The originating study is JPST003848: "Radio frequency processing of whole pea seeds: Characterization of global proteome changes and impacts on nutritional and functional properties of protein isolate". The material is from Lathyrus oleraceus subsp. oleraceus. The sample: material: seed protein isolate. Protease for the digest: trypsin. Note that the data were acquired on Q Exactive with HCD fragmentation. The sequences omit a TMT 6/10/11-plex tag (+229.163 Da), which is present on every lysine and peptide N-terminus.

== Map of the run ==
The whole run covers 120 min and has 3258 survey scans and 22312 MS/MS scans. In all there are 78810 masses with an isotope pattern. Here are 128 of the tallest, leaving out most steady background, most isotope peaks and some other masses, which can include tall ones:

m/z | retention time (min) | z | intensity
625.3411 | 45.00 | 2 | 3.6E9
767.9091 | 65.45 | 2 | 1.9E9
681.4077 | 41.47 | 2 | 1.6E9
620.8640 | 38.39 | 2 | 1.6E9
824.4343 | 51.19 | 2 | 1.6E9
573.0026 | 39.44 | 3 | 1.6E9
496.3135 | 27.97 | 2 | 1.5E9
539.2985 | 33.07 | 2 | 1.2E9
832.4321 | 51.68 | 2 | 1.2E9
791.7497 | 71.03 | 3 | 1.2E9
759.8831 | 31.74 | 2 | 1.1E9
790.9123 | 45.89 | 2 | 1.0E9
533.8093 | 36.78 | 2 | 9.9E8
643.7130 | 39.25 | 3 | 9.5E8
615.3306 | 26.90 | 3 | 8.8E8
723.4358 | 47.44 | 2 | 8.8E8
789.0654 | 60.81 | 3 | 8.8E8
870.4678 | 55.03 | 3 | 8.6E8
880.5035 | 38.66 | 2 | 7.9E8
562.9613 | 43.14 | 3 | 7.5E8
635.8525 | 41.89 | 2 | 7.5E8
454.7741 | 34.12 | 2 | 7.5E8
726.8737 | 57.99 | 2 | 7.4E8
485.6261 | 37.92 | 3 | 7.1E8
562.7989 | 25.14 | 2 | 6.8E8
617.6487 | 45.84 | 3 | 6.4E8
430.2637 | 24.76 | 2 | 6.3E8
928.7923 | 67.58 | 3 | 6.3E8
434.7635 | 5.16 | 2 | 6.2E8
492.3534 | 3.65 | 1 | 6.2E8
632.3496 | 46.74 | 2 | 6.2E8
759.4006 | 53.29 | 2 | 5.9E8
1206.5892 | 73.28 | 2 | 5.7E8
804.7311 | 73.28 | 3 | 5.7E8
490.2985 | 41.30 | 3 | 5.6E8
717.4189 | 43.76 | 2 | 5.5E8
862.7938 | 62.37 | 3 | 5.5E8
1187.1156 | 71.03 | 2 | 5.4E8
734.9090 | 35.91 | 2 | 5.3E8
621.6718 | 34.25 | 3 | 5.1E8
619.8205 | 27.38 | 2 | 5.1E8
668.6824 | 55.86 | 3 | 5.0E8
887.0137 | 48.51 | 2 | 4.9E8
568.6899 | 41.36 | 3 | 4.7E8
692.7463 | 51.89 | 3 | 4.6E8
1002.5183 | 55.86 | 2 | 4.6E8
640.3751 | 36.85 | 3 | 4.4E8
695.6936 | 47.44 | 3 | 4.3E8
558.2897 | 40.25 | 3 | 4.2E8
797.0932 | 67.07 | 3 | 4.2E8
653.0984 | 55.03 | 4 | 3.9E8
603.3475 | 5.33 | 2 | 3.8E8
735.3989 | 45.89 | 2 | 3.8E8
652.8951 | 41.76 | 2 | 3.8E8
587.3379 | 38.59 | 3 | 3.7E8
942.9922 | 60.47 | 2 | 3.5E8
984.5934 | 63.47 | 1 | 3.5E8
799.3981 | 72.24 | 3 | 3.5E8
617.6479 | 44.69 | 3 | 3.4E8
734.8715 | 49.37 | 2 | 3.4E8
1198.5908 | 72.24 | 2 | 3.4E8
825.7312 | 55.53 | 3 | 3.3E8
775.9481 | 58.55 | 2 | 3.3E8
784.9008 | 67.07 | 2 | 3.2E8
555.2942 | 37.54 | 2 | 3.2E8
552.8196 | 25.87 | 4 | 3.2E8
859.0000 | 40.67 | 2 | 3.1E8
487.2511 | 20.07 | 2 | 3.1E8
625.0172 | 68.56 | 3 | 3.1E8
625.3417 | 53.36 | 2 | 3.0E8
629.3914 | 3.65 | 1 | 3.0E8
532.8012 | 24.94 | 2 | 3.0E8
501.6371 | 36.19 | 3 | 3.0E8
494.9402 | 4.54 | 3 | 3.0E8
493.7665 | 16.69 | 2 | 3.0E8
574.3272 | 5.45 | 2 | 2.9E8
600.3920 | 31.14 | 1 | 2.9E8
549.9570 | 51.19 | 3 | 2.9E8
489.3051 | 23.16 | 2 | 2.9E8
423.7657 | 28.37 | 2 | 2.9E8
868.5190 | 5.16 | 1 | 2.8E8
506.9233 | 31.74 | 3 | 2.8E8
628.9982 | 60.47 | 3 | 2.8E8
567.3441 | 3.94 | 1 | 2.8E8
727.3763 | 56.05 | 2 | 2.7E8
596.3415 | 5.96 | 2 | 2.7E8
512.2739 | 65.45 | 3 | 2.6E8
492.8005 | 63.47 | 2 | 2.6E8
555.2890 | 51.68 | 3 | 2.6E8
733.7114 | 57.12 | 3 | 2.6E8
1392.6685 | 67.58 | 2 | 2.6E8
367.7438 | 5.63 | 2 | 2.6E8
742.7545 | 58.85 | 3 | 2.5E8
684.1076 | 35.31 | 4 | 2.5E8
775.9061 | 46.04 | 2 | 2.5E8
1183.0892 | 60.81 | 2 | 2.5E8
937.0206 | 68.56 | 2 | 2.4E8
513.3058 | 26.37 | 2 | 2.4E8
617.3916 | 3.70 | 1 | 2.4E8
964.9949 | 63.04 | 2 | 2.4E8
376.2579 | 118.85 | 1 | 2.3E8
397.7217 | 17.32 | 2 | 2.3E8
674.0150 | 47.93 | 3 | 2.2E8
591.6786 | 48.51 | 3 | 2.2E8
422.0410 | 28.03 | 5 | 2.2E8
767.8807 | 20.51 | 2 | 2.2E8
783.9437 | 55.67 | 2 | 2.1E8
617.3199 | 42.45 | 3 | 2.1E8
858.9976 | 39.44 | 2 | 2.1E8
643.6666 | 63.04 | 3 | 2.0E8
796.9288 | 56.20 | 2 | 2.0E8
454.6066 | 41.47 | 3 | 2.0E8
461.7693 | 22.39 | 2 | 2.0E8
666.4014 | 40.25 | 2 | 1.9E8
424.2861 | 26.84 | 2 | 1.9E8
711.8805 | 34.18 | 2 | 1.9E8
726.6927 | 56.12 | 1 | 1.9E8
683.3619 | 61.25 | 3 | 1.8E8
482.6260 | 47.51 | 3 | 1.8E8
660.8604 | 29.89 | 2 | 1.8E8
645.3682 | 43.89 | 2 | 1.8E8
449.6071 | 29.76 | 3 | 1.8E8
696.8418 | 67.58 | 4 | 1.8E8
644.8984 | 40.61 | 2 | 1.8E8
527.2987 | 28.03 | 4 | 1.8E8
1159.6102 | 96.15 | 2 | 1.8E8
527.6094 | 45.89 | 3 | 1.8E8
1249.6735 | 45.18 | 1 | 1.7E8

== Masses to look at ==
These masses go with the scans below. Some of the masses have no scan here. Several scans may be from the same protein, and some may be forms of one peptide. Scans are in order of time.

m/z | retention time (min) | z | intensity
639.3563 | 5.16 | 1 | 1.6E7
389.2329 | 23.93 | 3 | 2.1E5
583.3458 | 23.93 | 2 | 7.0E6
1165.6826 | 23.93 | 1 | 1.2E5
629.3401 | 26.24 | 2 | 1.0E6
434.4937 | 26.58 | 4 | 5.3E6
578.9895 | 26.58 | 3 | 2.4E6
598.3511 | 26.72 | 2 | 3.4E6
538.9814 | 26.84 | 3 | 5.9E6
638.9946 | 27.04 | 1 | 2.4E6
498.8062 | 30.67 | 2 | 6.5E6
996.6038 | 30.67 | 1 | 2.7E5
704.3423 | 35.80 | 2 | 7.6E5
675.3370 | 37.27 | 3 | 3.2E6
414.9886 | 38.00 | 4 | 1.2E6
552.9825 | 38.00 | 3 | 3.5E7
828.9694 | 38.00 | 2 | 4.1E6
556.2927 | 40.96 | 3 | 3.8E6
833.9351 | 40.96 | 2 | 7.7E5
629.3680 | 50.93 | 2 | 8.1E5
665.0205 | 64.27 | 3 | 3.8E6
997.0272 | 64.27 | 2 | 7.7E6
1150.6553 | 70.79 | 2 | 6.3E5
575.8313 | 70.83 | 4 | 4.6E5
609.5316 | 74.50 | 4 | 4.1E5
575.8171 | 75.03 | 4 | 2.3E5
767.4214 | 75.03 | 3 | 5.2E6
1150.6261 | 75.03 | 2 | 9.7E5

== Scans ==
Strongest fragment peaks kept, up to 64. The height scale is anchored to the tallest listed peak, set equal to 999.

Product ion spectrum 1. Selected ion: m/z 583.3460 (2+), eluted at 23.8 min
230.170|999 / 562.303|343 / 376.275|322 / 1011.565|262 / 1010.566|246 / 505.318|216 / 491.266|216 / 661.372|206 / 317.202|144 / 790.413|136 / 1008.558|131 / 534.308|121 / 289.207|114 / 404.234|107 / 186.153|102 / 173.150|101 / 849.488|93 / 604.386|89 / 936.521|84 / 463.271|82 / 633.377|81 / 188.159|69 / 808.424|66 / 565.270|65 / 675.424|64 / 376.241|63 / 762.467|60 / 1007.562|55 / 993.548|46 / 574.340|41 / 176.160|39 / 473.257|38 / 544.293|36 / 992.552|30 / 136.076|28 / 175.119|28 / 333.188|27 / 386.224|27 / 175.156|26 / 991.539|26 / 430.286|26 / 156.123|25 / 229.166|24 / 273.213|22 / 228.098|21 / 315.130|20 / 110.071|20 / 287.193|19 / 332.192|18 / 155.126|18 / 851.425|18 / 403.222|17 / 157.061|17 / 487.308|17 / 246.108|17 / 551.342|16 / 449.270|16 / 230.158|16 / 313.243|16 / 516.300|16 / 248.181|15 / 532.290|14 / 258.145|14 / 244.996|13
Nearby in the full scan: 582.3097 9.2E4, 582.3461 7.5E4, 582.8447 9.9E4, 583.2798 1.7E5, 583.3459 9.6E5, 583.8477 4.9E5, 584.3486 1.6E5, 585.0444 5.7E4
Call: SSSAVEK (confidence 0.99)
Interpreted peaks: 228.098: internal-SSA-H2O, 230.170: cleaved tag, 246.108: internal-SSA, 258.145: internal-SAV, 289.207: a(1), 317.202: b(1), 376.241: a(2), 376.275: y(1), 386.224: b(2)-H2O, 404.234: b(2), 463.271: a(3), 473.257: b(3)-H2O, 487.308: y(2)-H2O, 491.266: b(3), 505.318: y(2), 534.308: a(4), 544.293: b(4)-H2O, 562.303: b(4), 574.340: parent-H2O^2, 604.386: y(3), 633.377: a(5), 661.372: b(5), 675.424: y(4), 790.413: b(6), 849.488: y(6)

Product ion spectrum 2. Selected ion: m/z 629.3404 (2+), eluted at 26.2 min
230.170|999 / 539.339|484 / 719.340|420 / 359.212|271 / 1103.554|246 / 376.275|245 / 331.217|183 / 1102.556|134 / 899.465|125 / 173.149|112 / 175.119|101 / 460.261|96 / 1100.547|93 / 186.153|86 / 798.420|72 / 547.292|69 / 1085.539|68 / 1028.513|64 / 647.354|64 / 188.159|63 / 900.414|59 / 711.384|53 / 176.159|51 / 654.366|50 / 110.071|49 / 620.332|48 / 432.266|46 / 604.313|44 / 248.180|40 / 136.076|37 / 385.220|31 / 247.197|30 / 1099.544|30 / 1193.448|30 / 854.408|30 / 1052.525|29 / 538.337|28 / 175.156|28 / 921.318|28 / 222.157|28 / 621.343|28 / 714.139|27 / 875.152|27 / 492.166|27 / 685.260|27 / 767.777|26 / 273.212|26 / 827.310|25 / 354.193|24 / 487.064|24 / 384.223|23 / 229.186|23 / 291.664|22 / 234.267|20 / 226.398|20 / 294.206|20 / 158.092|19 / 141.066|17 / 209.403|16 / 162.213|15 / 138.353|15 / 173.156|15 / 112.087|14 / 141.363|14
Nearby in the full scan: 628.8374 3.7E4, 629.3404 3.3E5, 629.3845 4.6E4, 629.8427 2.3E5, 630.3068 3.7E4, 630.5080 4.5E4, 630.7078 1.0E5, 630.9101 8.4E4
Call: ETSGDYK (confidence 0.99)
Interpreted peaks: 136.076: imm Y, 230.170: cleaved tag, 331.217: a(1), 359.212: b(1), 376.275: y(1), 432.266: a(2), 460.261: b(2), 539.339: y(2), 547.292: b(3), 604.313: b(4), 620.332: parent-H2O^2, 654.366: y(3), 711.384: y(4), 719.340: b(5), 798.420: y(5), 899.465: y(6)

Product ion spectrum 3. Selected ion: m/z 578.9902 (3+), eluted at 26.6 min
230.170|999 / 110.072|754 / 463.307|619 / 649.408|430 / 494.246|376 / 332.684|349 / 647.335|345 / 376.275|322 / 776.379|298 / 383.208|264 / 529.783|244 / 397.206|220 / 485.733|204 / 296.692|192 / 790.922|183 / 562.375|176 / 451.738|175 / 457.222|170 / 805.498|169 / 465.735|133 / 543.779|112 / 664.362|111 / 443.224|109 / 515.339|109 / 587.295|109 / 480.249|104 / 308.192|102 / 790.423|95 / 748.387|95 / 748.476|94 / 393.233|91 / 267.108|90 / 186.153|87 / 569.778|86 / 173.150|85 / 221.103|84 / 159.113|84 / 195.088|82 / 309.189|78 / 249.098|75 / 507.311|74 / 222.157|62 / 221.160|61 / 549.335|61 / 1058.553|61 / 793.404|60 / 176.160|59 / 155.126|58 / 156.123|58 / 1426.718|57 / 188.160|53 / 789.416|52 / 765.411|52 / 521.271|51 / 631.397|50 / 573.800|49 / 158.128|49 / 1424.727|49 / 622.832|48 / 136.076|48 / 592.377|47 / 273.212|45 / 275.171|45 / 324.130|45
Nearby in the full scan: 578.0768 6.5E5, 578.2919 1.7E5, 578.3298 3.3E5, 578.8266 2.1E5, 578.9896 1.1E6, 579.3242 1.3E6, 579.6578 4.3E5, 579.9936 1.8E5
Call: YRDEHGVSVSK (confidence 0.99)
Interpreted peaks: 110.072: imm H, 136.076: imm Y, 195.088: internal-HG, 230.170: cleaved tag, 249.098: internal-EH-H2O, 267.108: internal-EH, 275.171: b(2)^2, 324.130: internal-EHG, 332.684: b(3)^2, 376.275: y(1), 393.233: b(1), 397.206: b(4)^2, 457.222: b(5)-NH3^2, 463.307: y(2), 465.735: b(5)^2, 485.733: b(6)-NH3^2, 494.246: b(6)^2, 543.779: b(7)^2, 549.335: b(2), 562.375: y(3), 587.295: b(8)^2, 631.397: y(4)-H2O, 647.335: b(3)-NH3, 649.408: y(4), 664.362: b(3), 748.476: y(5), 765.411: a(4), 776.379: b(4)-NH3, 793.404: b(4), 805.498: y(6)

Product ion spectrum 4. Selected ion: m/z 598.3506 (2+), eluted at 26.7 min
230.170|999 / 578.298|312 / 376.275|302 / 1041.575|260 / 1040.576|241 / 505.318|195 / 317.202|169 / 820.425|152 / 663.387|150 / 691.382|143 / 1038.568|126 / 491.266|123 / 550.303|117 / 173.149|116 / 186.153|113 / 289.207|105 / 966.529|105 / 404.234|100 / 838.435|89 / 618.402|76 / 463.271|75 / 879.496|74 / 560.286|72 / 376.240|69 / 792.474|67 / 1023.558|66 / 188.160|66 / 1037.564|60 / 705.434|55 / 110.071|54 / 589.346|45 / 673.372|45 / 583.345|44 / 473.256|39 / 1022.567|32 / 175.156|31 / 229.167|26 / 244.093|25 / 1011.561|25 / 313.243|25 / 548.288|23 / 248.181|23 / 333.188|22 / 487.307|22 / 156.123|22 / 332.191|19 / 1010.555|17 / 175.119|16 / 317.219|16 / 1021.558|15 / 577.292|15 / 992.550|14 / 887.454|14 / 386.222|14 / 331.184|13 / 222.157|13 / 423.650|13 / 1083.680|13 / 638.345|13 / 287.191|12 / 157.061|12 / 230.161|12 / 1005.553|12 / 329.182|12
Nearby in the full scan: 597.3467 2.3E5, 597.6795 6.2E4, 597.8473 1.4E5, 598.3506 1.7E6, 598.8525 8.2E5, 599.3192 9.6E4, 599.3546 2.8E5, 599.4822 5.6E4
Call: SSSSIEK (confidence 0.99)
Interpreted peaks: 230.170: cleaved tag, 289.207: a(1), 317.202: b(1), 376.240: a(2), 376.275: y(1), 386.222: b(2)-H2O, 404.234: b(2), 463.271: a(3), 473.256: b(3)-H2O, 487.307: y(2)-H2O, 491.266: b(3), 505.318: y(2), 550.303: a(4), 560.286: b(4)-H2O, 578.298: b(4), 589.346: parent-H2O^2, 618.402: y(3), 663.387: a(5), 673.372: b(5)-H2O, 691.382: b(5), 705.434: y(4), 820.425: b(6), 879.496: y(6)

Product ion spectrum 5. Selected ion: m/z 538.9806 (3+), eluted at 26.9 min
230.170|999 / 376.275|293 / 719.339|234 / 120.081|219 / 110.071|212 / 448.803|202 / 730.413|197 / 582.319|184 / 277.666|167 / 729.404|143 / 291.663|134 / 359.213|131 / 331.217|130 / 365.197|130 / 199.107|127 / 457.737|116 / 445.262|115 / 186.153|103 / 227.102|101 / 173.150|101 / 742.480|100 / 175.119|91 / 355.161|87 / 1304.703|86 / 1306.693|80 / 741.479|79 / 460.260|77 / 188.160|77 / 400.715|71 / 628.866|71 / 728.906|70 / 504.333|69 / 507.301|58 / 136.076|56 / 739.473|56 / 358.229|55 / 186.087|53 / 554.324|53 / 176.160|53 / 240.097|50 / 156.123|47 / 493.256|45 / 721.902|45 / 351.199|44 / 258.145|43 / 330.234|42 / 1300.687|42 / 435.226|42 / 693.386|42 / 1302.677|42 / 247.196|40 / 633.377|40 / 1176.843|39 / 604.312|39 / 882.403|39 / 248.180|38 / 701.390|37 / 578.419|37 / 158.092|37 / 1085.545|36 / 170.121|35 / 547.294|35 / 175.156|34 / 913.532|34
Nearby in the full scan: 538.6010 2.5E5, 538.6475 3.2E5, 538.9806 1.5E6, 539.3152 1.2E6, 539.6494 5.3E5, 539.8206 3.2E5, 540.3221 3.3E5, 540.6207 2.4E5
Relative to scan 2, the neutral mass is about 357.25 Da heavier. Recurring here: scan 2's b(1), b(2), b(3), b(4), b(5) and y(1).
Call: ETSGDYKK (confidence 0.99)
Interpreted peaks: 136.076: imm Y, 230.170: cleaved tag, 331.217: a(1), 359.213: b(1), 376.275: y(1), 448.803: y(3)^2, 460.260: b(2), 547.294: b(3), 604.312: b(4), 628.866: y(7)^2, 719.339: b(5), 882.403: b(6)

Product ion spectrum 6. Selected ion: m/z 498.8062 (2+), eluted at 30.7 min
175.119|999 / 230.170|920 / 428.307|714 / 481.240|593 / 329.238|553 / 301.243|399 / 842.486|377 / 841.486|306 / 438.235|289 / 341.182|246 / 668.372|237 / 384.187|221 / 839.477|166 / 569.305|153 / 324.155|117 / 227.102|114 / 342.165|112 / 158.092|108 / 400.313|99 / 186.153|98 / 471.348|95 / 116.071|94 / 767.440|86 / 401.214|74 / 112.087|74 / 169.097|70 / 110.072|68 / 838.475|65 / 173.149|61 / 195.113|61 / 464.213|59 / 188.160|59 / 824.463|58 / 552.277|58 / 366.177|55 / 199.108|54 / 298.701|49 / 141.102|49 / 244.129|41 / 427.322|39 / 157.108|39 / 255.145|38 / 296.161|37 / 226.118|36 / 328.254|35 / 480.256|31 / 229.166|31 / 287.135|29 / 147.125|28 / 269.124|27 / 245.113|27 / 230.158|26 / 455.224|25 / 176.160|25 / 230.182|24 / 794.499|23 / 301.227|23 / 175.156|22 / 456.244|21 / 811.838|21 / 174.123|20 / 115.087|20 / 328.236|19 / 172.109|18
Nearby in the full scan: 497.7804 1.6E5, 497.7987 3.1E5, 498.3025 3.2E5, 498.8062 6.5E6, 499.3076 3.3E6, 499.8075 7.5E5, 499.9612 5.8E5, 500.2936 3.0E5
Call: VVAPPER (confidence 0.90)
Interpreted peaks: 112.087: imm R-NH3, 141.102: internal-AP-CO, 157.108: y(1)-H2O, 158.092: y(1)-NH3, 169.097: internal-AP, 175.119: y(1), 195.113: internal-PP, 199.108: internal-PE-CO, 227.102: internal-PE, 230.170: cleaved tag, 287.135: y(2)-NH3, 301.243: a(1), 324.155: internal-PPE, 329.238: b(1), 384.187: y(3)-NH3, 400.313: a(2), 401.214: y(3), 428.307: b(2), 471.348: a(3), 480.256: y(4)-H2O, 481.240: y(4)-NH3, 552.277: y(5)-NH3, 569.305: y(5), 668.372: y(6)

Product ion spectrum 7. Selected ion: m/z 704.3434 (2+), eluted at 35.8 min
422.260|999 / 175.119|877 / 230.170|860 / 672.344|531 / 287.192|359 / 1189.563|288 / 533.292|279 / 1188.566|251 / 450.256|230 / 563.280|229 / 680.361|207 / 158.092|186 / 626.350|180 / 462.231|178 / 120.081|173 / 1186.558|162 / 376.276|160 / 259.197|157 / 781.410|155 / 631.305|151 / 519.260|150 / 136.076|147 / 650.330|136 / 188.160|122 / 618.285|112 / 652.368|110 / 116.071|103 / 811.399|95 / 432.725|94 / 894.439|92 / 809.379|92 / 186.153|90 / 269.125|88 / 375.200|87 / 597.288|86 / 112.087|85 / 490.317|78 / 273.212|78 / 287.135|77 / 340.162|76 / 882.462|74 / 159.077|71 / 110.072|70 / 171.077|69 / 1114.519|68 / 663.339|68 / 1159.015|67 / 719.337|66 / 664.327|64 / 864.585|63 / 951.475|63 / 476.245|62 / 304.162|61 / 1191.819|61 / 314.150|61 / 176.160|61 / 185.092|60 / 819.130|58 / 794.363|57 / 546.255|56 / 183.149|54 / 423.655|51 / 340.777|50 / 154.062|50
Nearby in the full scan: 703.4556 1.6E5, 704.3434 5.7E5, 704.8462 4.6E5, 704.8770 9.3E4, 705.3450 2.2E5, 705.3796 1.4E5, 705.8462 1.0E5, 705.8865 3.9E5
Call: GYM[Oxidation]FTTSAER (confidence 0.99)
Interpreted peaks: 112.087: imm R-NH3, 120.081: imm F, 136.076: imm Y, 158.092: y(1)-NH3, 159.077: internal-SA, 175.119: y(1), 230.170: cleaved tag, 259.197: a(1), 287.135: y(2)-NH3, 287.192: b(1), 304.162: y(2), 375.200: y(3), 422.260: a(2), 450.256: b(2), 462.231: y(4), 533.292: b(3)-CH4SO, 546.255: y(5)-NH3, 563.280: y(5), 597.288: b(3), 664.327: y(6), 672.344: parent-CH4SO^2, 680.361: b(4)-CH4SO, 781.410: b(5)-CH4SO, 794.363: y(7)-NH3, 811.399: y(7), 882.462: b(6)-CH4SO, 894.439: y(8)-CH4SO

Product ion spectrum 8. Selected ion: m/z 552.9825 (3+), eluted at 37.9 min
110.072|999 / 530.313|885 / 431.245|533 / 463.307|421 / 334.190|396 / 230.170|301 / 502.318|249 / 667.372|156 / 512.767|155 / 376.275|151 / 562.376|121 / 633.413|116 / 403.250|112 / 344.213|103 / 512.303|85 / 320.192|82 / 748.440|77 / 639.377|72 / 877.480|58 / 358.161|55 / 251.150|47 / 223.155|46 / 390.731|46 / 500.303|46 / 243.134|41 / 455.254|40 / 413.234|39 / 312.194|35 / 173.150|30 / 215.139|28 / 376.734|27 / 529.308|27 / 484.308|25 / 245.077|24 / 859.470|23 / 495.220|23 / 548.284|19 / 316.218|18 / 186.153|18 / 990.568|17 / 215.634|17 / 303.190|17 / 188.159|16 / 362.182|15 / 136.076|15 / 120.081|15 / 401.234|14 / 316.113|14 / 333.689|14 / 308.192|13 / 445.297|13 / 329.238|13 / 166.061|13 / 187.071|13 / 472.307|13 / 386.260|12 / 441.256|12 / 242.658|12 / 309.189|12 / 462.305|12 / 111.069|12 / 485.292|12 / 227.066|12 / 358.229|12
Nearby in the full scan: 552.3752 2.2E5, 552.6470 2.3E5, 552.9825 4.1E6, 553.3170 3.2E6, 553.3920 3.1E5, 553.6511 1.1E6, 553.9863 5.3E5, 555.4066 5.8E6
Call: NSVHLEDAVSK (confidence 0.99)
Interpreted peaks: 110.072: imm H, 187.071: internal-DA, 215.139: internal-LE-CO, 223.155: y(2)-H2O^2, 227.066: internal-ED-H2O, 230.170: cleaved tag, 243.134: internal-LE, 245.077: internal-ED, 251.150: internal-HL, 316.113: internal-EDA, 316.218: a(1), 334.190: b(4)^2, 344.213: b(1), 358.161: internal-LED, 376.275: y(1), 390.731: b(5)^2, 403.250: a(2), 413.234: b(2)-H2O, 431.245: b(2), 445.297: y(2)-H2O, 455.254: b(6)^2, 463.307: y(2), 495.220: internal-HLED, 502.318: a(3), 512.303: b(3)-H2O, 512.767: b(7)^2, 530.313: b(3), 548.284: b(8)^2, 562.376: y(3), 633.413: y(4), 639.377: a(4), 667.372: b(4), 748.440: y(5), 859.470: y(6)-H2O, 877.480: y(6), 990.568: y(7)

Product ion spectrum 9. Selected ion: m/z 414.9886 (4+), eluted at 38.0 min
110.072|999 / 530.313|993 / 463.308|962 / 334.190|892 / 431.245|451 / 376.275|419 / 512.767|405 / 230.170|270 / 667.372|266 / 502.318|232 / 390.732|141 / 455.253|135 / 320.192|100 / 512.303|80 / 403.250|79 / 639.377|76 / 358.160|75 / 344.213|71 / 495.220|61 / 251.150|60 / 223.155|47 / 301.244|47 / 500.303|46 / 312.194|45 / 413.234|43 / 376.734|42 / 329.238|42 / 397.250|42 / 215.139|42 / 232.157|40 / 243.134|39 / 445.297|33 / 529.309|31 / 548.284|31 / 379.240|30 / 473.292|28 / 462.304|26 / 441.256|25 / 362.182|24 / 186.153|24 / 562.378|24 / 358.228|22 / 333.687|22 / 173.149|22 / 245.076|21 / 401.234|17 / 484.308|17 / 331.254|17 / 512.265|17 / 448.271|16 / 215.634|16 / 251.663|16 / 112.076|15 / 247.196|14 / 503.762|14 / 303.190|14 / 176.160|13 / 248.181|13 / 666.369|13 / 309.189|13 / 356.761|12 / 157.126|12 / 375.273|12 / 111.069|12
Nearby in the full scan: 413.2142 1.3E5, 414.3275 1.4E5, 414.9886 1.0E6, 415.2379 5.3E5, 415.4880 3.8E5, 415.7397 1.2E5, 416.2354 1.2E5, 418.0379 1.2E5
Same neutral mass as scan 8, in a different charge state and at about the same time. Shared peaks include that scan's b(4)^2, b(5)^2, b(6)^2, b(7)^2, b(8)^2, y(1), y(2) and y(3).
Call: NSVHLEDAVSK (confidence 0.99)
Interpreted peaks: 110.072: imm H, 215.139: internal-LE-CO, 223.155: y(2)-H2O^2, 230.170: cleaved tag, 232.157: y(2)^2, 243.134: internal-LE, 245.076: internal-ED, 251.150: internal-HL, 334.190: b(4)^2, 344.213: b(1), 358.160: internal-LED, 376.275: y(1), 390.732: b(5)^2, 403.250: a(2), 413.234: b(2)-H2O, 431.245: b(2), 445.297: y(2)-H2O, 455.253: b(6)^2, 463.308: y(2), 495.220: internal-HLED, 502.318: a(3), 503.762: b(7)-H2O^2, 512.303: b(3)-H2O, 512.767: b(7)^2, 530.313: b(3), 548.284: b(8)^2, 562.378: y(3), 639.377: a(4), 667.372: b(4)

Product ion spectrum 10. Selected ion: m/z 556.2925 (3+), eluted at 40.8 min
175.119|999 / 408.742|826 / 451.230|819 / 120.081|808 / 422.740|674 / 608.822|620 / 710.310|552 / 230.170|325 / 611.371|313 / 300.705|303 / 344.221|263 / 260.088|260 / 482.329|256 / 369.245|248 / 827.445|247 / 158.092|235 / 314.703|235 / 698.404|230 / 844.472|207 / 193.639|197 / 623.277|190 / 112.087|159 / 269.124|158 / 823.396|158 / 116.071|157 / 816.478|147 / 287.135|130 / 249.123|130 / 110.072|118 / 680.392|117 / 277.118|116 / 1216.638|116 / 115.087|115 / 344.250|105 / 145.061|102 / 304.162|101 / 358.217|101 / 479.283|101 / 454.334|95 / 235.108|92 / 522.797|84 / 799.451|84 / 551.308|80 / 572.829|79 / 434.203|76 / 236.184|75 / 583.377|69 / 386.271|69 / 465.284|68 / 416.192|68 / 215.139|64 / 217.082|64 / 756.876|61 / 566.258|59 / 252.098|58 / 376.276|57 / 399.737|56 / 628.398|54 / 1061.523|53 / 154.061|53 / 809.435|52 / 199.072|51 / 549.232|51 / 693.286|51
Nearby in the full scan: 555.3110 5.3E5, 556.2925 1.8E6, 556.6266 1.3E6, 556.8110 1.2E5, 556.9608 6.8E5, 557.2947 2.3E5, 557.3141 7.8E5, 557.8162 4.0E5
Call: RLESEISGDFER (confidence 0.80) or RLESELSGDFER (confidence 0.20)
Interpreted peaks (best match): 112.087: imm R-NH3, 120.081: imm F, 145.061: internal-SG, 158.092: y(1)-NH3, 175.119: y(1), 193.639: b(1)^2, 199.072: internal-ES-H2O, 217.082: internal-ES, 230.170: cleaved tag, 249.123: internal-FE-CO, 260.088: internal-SGD, 277.118: internal-FE, 287.135: y(2)-NH3, 304.162: y(2), 314.703: b(3)^2, 358.217: b(4)^2, 386.271: b(1), 422.740: b(5)^2, 434.203: y(3)-NH3, 451.230: y(3), 479.283: b(6)^2, 482.329: b(2)-NH3, 522.797: b(7)^2, 549.232: y(4)-NH3, 551.308: b(8)^2, 566.258: y(4), 608.822: b(9)^2, 611.371: b(3)-NH3, 623.277: y(5), 628.398: b(3), 693.286: y(6)-NH3, 698.404: b(4)-NH3, 710.310: y(6), 816.478: a(5), 823.396: y(7), 827.445: b(5)-NH3, 844.472: b(5), 1216.638: b(9)

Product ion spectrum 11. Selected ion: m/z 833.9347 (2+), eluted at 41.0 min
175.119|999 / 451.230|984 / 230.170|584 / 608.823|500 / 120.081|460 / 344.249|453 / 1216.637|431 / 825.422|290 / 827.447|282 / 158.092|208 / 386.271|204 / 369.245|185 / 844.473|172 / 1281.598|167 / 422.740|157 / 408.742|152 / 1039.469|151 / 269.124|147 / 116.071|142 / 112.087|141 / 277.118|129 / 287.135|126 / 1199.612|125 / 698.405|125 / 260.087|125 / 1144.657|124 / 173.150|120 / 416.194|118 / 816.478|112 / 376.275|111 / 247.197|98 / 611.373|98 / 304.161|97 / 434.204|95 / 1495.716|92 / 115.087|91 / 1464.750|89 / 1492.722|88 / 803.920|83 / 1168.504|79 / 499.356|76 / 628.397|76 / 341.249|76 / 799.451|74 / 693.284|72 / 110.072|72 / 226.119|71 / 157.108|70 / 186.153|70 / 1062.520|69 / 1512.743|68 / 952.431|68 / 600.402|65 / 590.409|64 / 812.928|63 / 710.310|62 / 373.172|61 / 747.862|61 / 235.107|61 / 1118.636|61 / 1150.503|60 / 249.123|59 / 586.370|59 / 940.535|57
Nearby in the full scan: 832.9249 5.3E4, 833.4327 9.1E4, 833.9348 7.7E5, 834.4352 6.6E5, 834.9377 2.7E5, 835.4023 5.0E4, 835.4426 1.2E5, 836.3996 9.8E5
Call: RLESEISGDFER (confidence 0.80) or RLESELSGDFER (confidence 0.20)
Interpreted peaks (best match): 112.087: imm R-NH3, 120.081: imm F, 157.108: y(1)-H2O, 158.092: y(1)-NH3, 175.119: y(1), 230.170: cleaved tag, 249.123: internal-FE-CO, 260.087: internal-SGD, 277.118: internal-FE, 287.135: y(2)-NH3, 304.161: y(2), 373.172: internal-ISGD, 386.271: b(1), 434.204: y(3)-NH3, 451.230: y(3), 499.356: b(2), 600.402: a(3), 608.823: b(9)^2, 611.373: b(3)-NH3, 628.397: b(3), 693.284: y(6)-NH3, 698.405: b(4)-NH3, 710.310: y(6), 816.478: a(5), 825.422: parent-NH3^2, 827.447: b(5)-NH3, 844.473: b(5), 940.535: b(6)-NH3, 952.431: y(8), 1039.469: y(9), 1150.503: y(10)-H2O, 1168.504: y(10), 1199.612: b(9)-NH3, 1216.637: b(9), 1281.598: y(11)

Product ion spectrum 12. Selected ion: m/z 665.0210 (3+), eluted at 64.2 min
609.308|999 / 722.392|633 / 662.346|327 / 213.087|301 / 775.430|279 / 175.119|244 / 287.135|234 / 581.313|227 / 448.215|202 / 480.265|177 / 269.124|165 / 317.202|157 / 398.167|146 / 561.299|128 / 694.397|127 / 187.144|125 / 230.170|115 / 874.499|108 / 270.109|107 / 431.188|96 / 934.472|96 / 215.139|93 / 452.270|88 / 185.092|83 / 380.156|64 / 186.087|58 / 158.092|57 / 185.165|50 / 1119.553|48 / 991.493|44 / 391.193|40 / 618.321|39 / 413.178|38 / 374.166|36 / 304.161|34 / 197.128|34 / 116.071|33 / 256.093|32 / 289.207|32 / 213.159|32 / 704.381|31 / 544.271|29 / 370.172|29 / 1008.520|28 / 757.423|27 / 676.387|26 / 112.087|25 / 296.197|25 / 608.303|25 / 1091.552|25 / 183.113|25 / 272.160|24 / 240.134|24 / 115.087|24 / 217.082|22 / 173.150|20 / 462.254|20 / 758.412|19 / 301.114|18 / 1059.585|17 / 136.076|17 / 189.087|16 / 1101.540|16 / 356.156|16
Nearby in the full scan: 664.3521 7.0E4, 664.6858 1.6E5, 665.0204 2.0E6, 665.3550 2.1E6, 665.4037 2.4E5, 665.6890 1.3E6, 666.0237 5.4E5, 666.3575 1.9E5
Call: SYELPDGQVITIGSER (confidence 0.99)
Interpreted peaks: 112.087: imm R-NH3, 136.076: imm Y, 158.092: y(1)-NH3, 175.119: y(1), 185.092: internal-PD-CO, 185.165: internal-VI-CO, 186.087: internal-GQ, 187.144: internal-IT-CO, 189.087: internal-SE-CO, 197.128: internal-IT-H2O, 213.087: internal-PD, 213.159: internal-VI, 215.139: internal-IT, 217.082: internal-SE, 230.170: cleaved tag, 270.109: internal-PDG, 272.160: internal-TIG, 287.135: y(2)-NH3, 289.207: a(1), 301.114: internal-DGQ, 304.161: y(2), 317.202: b(1), 374.166: y(3)-NH3, 391.193: y(3), 398.167: internal-PDGQ, 431.188: y(4)-NH3, 448.215: y(4), 452.270: a(2), 462.254: b(2)-H2O, 480.265: b(2), 544.271: y(5)-NH3, 561.299: y(5), 581.313: a(3), 609.308: b(3), 662.346: y(6), 694.397: a(4), 704.381: b(4)-H2O, 722.392: b(4), 757.423: y(7)-H2O, 775.430: y(7), 874.499: y(8), 934.472: b(6), 991.493: b(7), 1059.585: y(10), 1091.552: a(8), 1101.540: b(8)-H2O, 1119.553: b(8)

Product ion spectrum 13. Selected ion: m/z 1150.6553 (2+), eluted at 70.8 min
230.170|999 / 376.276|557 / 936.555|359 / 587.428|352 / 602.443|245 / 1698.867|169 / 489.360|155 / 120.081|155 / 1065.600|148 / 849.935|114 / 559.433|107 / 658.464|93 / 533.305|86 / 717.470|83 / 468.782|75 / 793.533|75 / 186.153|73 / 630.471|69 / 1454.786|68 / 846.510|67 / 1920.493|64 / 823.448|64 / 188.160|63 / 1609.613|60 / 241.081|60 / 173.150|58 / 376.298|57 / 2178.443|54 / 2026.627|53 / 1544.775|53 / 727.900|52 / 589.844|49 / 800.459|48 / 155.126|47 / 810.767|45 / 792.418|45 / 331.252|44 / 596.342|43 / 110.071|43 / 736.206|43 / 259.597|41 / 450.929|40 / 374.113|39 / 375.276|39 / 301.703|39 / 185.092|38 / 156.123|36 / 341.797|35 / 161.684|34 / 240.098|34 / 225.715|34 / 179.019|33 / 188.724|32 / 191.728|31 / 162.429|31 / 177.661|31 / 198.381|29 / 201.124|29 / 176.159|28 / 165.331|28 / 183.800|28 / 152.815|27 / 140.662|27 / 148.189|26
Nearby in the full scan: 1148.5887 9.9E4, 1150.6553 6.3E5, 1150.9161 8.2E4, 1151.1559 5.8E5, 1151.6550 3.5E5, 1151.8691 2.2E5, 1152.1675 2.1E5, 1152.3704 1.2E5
Call: KAYDELFEEDLLK (confidence 0.99)
Interpreted peaks: 120.081: imm F, 230.170: cleaved tag, 376.276: y(1), 489.360: y(2), 559.433: a(1), 587.428: b(1), 589.844: b(6)^2, 602.443: y(3), 630.471: a(2), 658.464: b(2), 717.470: y(4), 727.900: b(8)^2, 792.418: b(9)^2, 793.533: a(3), 846.510: y(5), 849.935: b(10)^2, 936.555: b(4), 1065.600: b(5), 1454.786: b(8), 1698.867: b(10)

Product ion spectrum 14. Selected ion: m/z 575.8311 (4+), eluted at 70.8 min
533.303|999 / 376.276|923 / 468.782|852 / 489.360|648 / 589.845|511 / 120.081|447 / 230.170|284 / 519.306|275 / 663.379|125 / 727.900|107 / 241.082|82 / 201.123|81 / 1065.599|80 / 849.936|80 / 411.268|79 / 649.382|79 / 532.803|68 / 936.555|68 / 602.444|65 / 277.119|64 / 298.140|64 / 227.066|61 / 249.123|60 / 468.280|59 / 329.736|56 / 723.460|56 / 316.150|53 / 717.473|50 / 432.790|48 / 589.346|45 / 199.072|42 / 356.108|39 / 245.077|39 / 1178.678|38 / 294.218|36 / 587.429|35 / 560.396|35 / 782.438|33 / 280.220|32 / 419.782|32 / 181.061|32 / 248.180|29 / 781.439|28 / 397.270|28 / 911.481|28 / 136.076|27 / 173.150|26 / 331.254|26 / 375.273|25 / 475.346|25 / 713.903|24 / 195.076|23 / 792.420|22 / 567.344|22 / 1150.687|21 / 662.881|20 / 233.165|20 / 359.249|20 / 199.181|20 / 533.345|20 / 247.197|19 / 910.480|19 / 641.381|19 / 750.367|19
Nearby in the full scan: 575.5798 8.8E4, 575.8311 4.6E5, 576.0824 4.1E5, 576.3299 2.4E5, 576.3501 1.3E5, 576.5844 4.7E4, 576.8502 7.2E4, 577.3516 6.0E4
Same neutral mass as scan 13, at another charge and at about the same time. Shared peaks include that scan's b(6)^2, b(8)^2, b(9)^2, b(10)^2, y(1), y(2), y(3) and y(4).
Call: KAYDELFEEDLLK (confidence 0.99)
Interpreted peaks: 120.081: imm F, 136.076: imm Y, 227.066: internal-DE-H2O, 230.170: cleaved tag, 245.077: internal-DE, 249.123: internal-FE-CO, 277.119: internal-FE, 294.218: b(1)^2, 329.736: b(2)^2, 359.249: y(1)-NH3, 376.276: y(1), 411.268: b(3)^2, 468.782: b(4)^2, 489.360: y(2), 533.303: b(5)^2, 587.429: b(1), 589.845: b(6)^2, 602.444: y(3), 663.379: b(7)^2, 717.473: y(4), 727.900: b(8)^2, 792.420: b(9)^2, 849.936: b(10)^2, 936.555: b(4), 1065.599: b(5), 1150.687: a(6), 1178.678: b(6)

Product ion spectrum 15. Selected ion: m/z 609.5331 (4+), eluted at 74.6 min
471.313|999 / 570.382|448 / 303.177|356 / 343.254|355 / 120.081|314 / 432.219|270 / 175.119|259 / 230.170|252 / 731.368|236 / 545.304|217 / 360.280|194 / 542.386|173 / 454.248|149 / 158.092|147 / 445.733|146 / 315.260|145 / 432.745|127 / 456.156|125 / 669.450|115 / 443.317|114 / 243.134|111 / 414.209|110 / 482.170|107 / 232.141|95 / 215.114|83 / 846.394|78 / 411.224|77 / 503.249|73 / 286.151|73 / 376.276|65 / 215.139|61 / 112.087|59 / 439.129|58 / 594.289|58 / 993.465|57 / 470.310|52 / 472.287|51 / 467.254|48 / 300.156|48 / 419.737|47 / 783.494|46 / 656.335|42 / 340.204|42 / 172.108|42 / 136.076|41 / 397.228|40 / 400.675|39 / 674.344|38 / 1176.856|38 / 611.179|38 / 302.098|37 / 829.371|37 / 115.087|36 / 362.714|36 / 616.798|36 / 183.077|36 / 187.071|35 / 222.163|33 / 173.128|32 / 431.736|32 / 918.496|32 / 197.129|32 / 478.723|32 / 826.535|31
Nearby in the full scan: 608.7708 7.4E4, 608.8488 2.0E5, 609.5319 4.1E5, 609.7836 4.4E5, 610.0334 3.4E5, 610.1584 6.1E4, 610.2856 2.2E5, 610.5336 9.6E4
Call: no confident match

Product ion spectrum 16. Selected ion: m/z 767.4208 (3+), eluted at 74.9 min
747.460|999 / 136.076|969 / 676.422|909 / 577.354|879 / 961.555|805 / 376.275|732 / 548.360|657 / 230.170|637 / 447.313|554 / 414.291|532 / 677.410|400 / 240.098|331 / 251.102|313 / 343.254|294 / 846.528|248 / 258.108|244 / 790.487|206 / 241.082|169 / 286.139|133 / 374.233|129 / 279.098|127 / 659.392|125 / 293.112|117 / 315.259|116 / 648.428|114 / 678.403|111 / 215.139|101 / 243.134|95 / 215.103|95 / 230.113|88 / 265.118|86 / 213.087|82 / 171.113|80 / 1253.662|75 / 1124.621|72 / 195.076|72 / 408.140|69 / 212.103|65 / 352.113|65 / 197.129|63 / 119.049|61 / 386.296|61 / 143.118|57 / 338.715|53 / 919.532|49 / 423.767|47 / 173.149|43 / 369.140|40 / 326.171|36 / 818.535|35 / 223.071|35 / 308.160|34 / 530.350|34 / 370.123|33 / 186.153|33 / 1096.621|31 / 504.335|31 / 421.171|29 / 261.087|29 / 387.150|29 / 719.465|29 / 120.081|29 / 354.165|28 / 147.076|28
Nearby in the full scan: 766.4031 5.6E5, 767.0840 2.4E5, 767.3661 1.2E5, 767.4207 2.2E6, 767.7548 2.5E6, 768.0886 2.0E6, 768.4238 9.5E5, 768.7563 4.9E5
Call: LAYVAVDYEQELETAK (confidence 0.99)
Interpreted peaks: 136.076: imm Y, 143.118: internal-VA-CO, 171.113: internal-VA, 215.103: internal-VD, 215.139: internal-EL-CO, 230.113: internal-EQ-CO, 230.170: cleaved tag, 240.098: internal-EQ-H2O, 243.134: internal-EL, 251.102: internal-DY-CO, 258.108: internal-EQ, 265.118: internal-YE-CO, 279.098: internal-DY, 286.139: internal-AVD, 293.112: internal-YE, 315.259: a(1), 343.254: b(1), 369.140: internal-EQE-H2O, 376.275: y(1), 386.296: a(2), 387.150: internal-EQE, 408.140: internal-DYE, 414.291: b(2), 421.171: internal-YEQ, 447.313: y(2), 530.350: y(3)-H2O, 548.360: y(3), 577.354: b(3), 648.428: a(4), 659.392: y(4)-H2O, 676.422: b(4), 719.465: a(5), 747.460: b(5), 790.487: y(5), 818.535: a(6), 846.528: b(6), 919.532: y(6), 961.555: b(7), 1096.621: a(8), 1124.621: b(8), 1253.662: b(9)

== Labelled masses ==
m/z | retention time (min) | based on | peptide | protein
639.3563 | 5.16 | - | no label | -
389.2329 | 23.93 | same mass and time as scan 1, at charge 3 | SSSAVEK | a variant or close relative of Actin-7 (A0A9D4WLL4)
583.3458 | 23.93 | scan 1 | SSSAVEK | a variant or close relative of Actin-7 (A0A9D4WLL4)
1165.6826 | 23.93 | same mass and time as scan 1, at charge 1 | SSSAVEK | a variant or close relative of Actin-7 (A0A9D4WLL4)
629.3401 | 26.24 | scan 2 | ETSGDYK | Annexin (A0A9D4WX61)
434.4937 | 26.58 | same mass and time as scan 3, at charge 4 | YRDEHGVSVSK | Annexin (A0A9D4WX61)
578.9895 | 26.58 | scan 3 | YRDEHGVSVSK | Annexin (A0A9D4WX61)
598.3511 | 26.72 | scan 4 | SSSSIEK | Actin-7 (A0A9D4WLL4)
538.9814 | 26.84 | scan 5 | ETSGDYKK | Annexin (A0A9D4WX61)
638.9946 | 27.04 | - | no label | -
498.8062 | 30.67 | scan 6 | VVAPPER | Actin-7 (A0A9D4WLL4)
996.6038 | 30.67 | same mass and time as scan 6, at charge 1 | VVAPPER | Actin-7 (A0A9D4WLL4)
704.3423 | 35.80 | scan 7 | GYM[Oxidation]FTTSAER | Actin-7 (A0A9D4WLL4)
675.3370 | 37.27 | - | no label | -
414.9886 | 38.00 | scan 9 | NSVHLEDAVSK | Annexin (A0A9D4WX61)
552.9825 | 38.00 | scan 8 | NSVHLEDAVSK | Annexin (A0A9D4WX61)
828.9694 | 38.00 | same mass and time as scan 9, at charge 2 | NSVHLEDAVSK | Annexin (A0A9D4WX61)
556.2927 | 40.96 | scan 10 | RLESEISGDFER (I or L uncertain) | Annexin (A0A9D4WX61)
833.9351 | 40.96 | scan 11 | RLESEISGDFER (I or L uncertain) | Annexin (A0A9D4WX61)
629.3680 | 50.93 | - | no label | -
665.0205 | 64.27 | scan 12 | SYELPDGQVITIGSER | a variant or close relative of Actin-7 (A0A9D4WLL4)
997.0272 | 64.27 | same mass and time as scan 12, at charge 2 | SYELPDGQVITIGSER | a variant or close relative of Actin-7 (A0A9D4WLL4)
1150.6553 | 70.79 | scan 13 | KAYDELFEEDLLK | Annexin (A0A9D4WX61)
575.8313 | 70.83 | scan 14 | KAYDELFEEDLLK | Annexin (A0A9D4WX61)
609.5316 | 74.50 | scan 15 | no label | -
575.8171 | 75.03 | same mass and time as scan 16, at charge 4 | LAYVAVDYEQELETAK | Actin-7 (A0A9D4WLL4)
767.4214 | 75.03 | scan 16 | LAYVAVDYEQELETAK | Actin-7 (A0A9D4WLL4)
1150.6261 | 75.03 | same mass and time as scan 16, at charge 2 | LAYVAVDYEQELETAK | Actin-7 (A0A9D4WLL4)

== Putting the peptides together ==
- Scans 1, 4, 6, 7, 12 and 16: 6 peptides of Actin-7 (KIW84_052038, A0A9D4WLL4) or of its close relatives.
- Scans 2, 3, 5, 8, 9, 10, 11, 13 and 14: 6 peptides of Annexin (KIW84_056064, A0A9D4WX61). These scans cover residues 50-74, 208-218 and 287-305 of its 315 residues.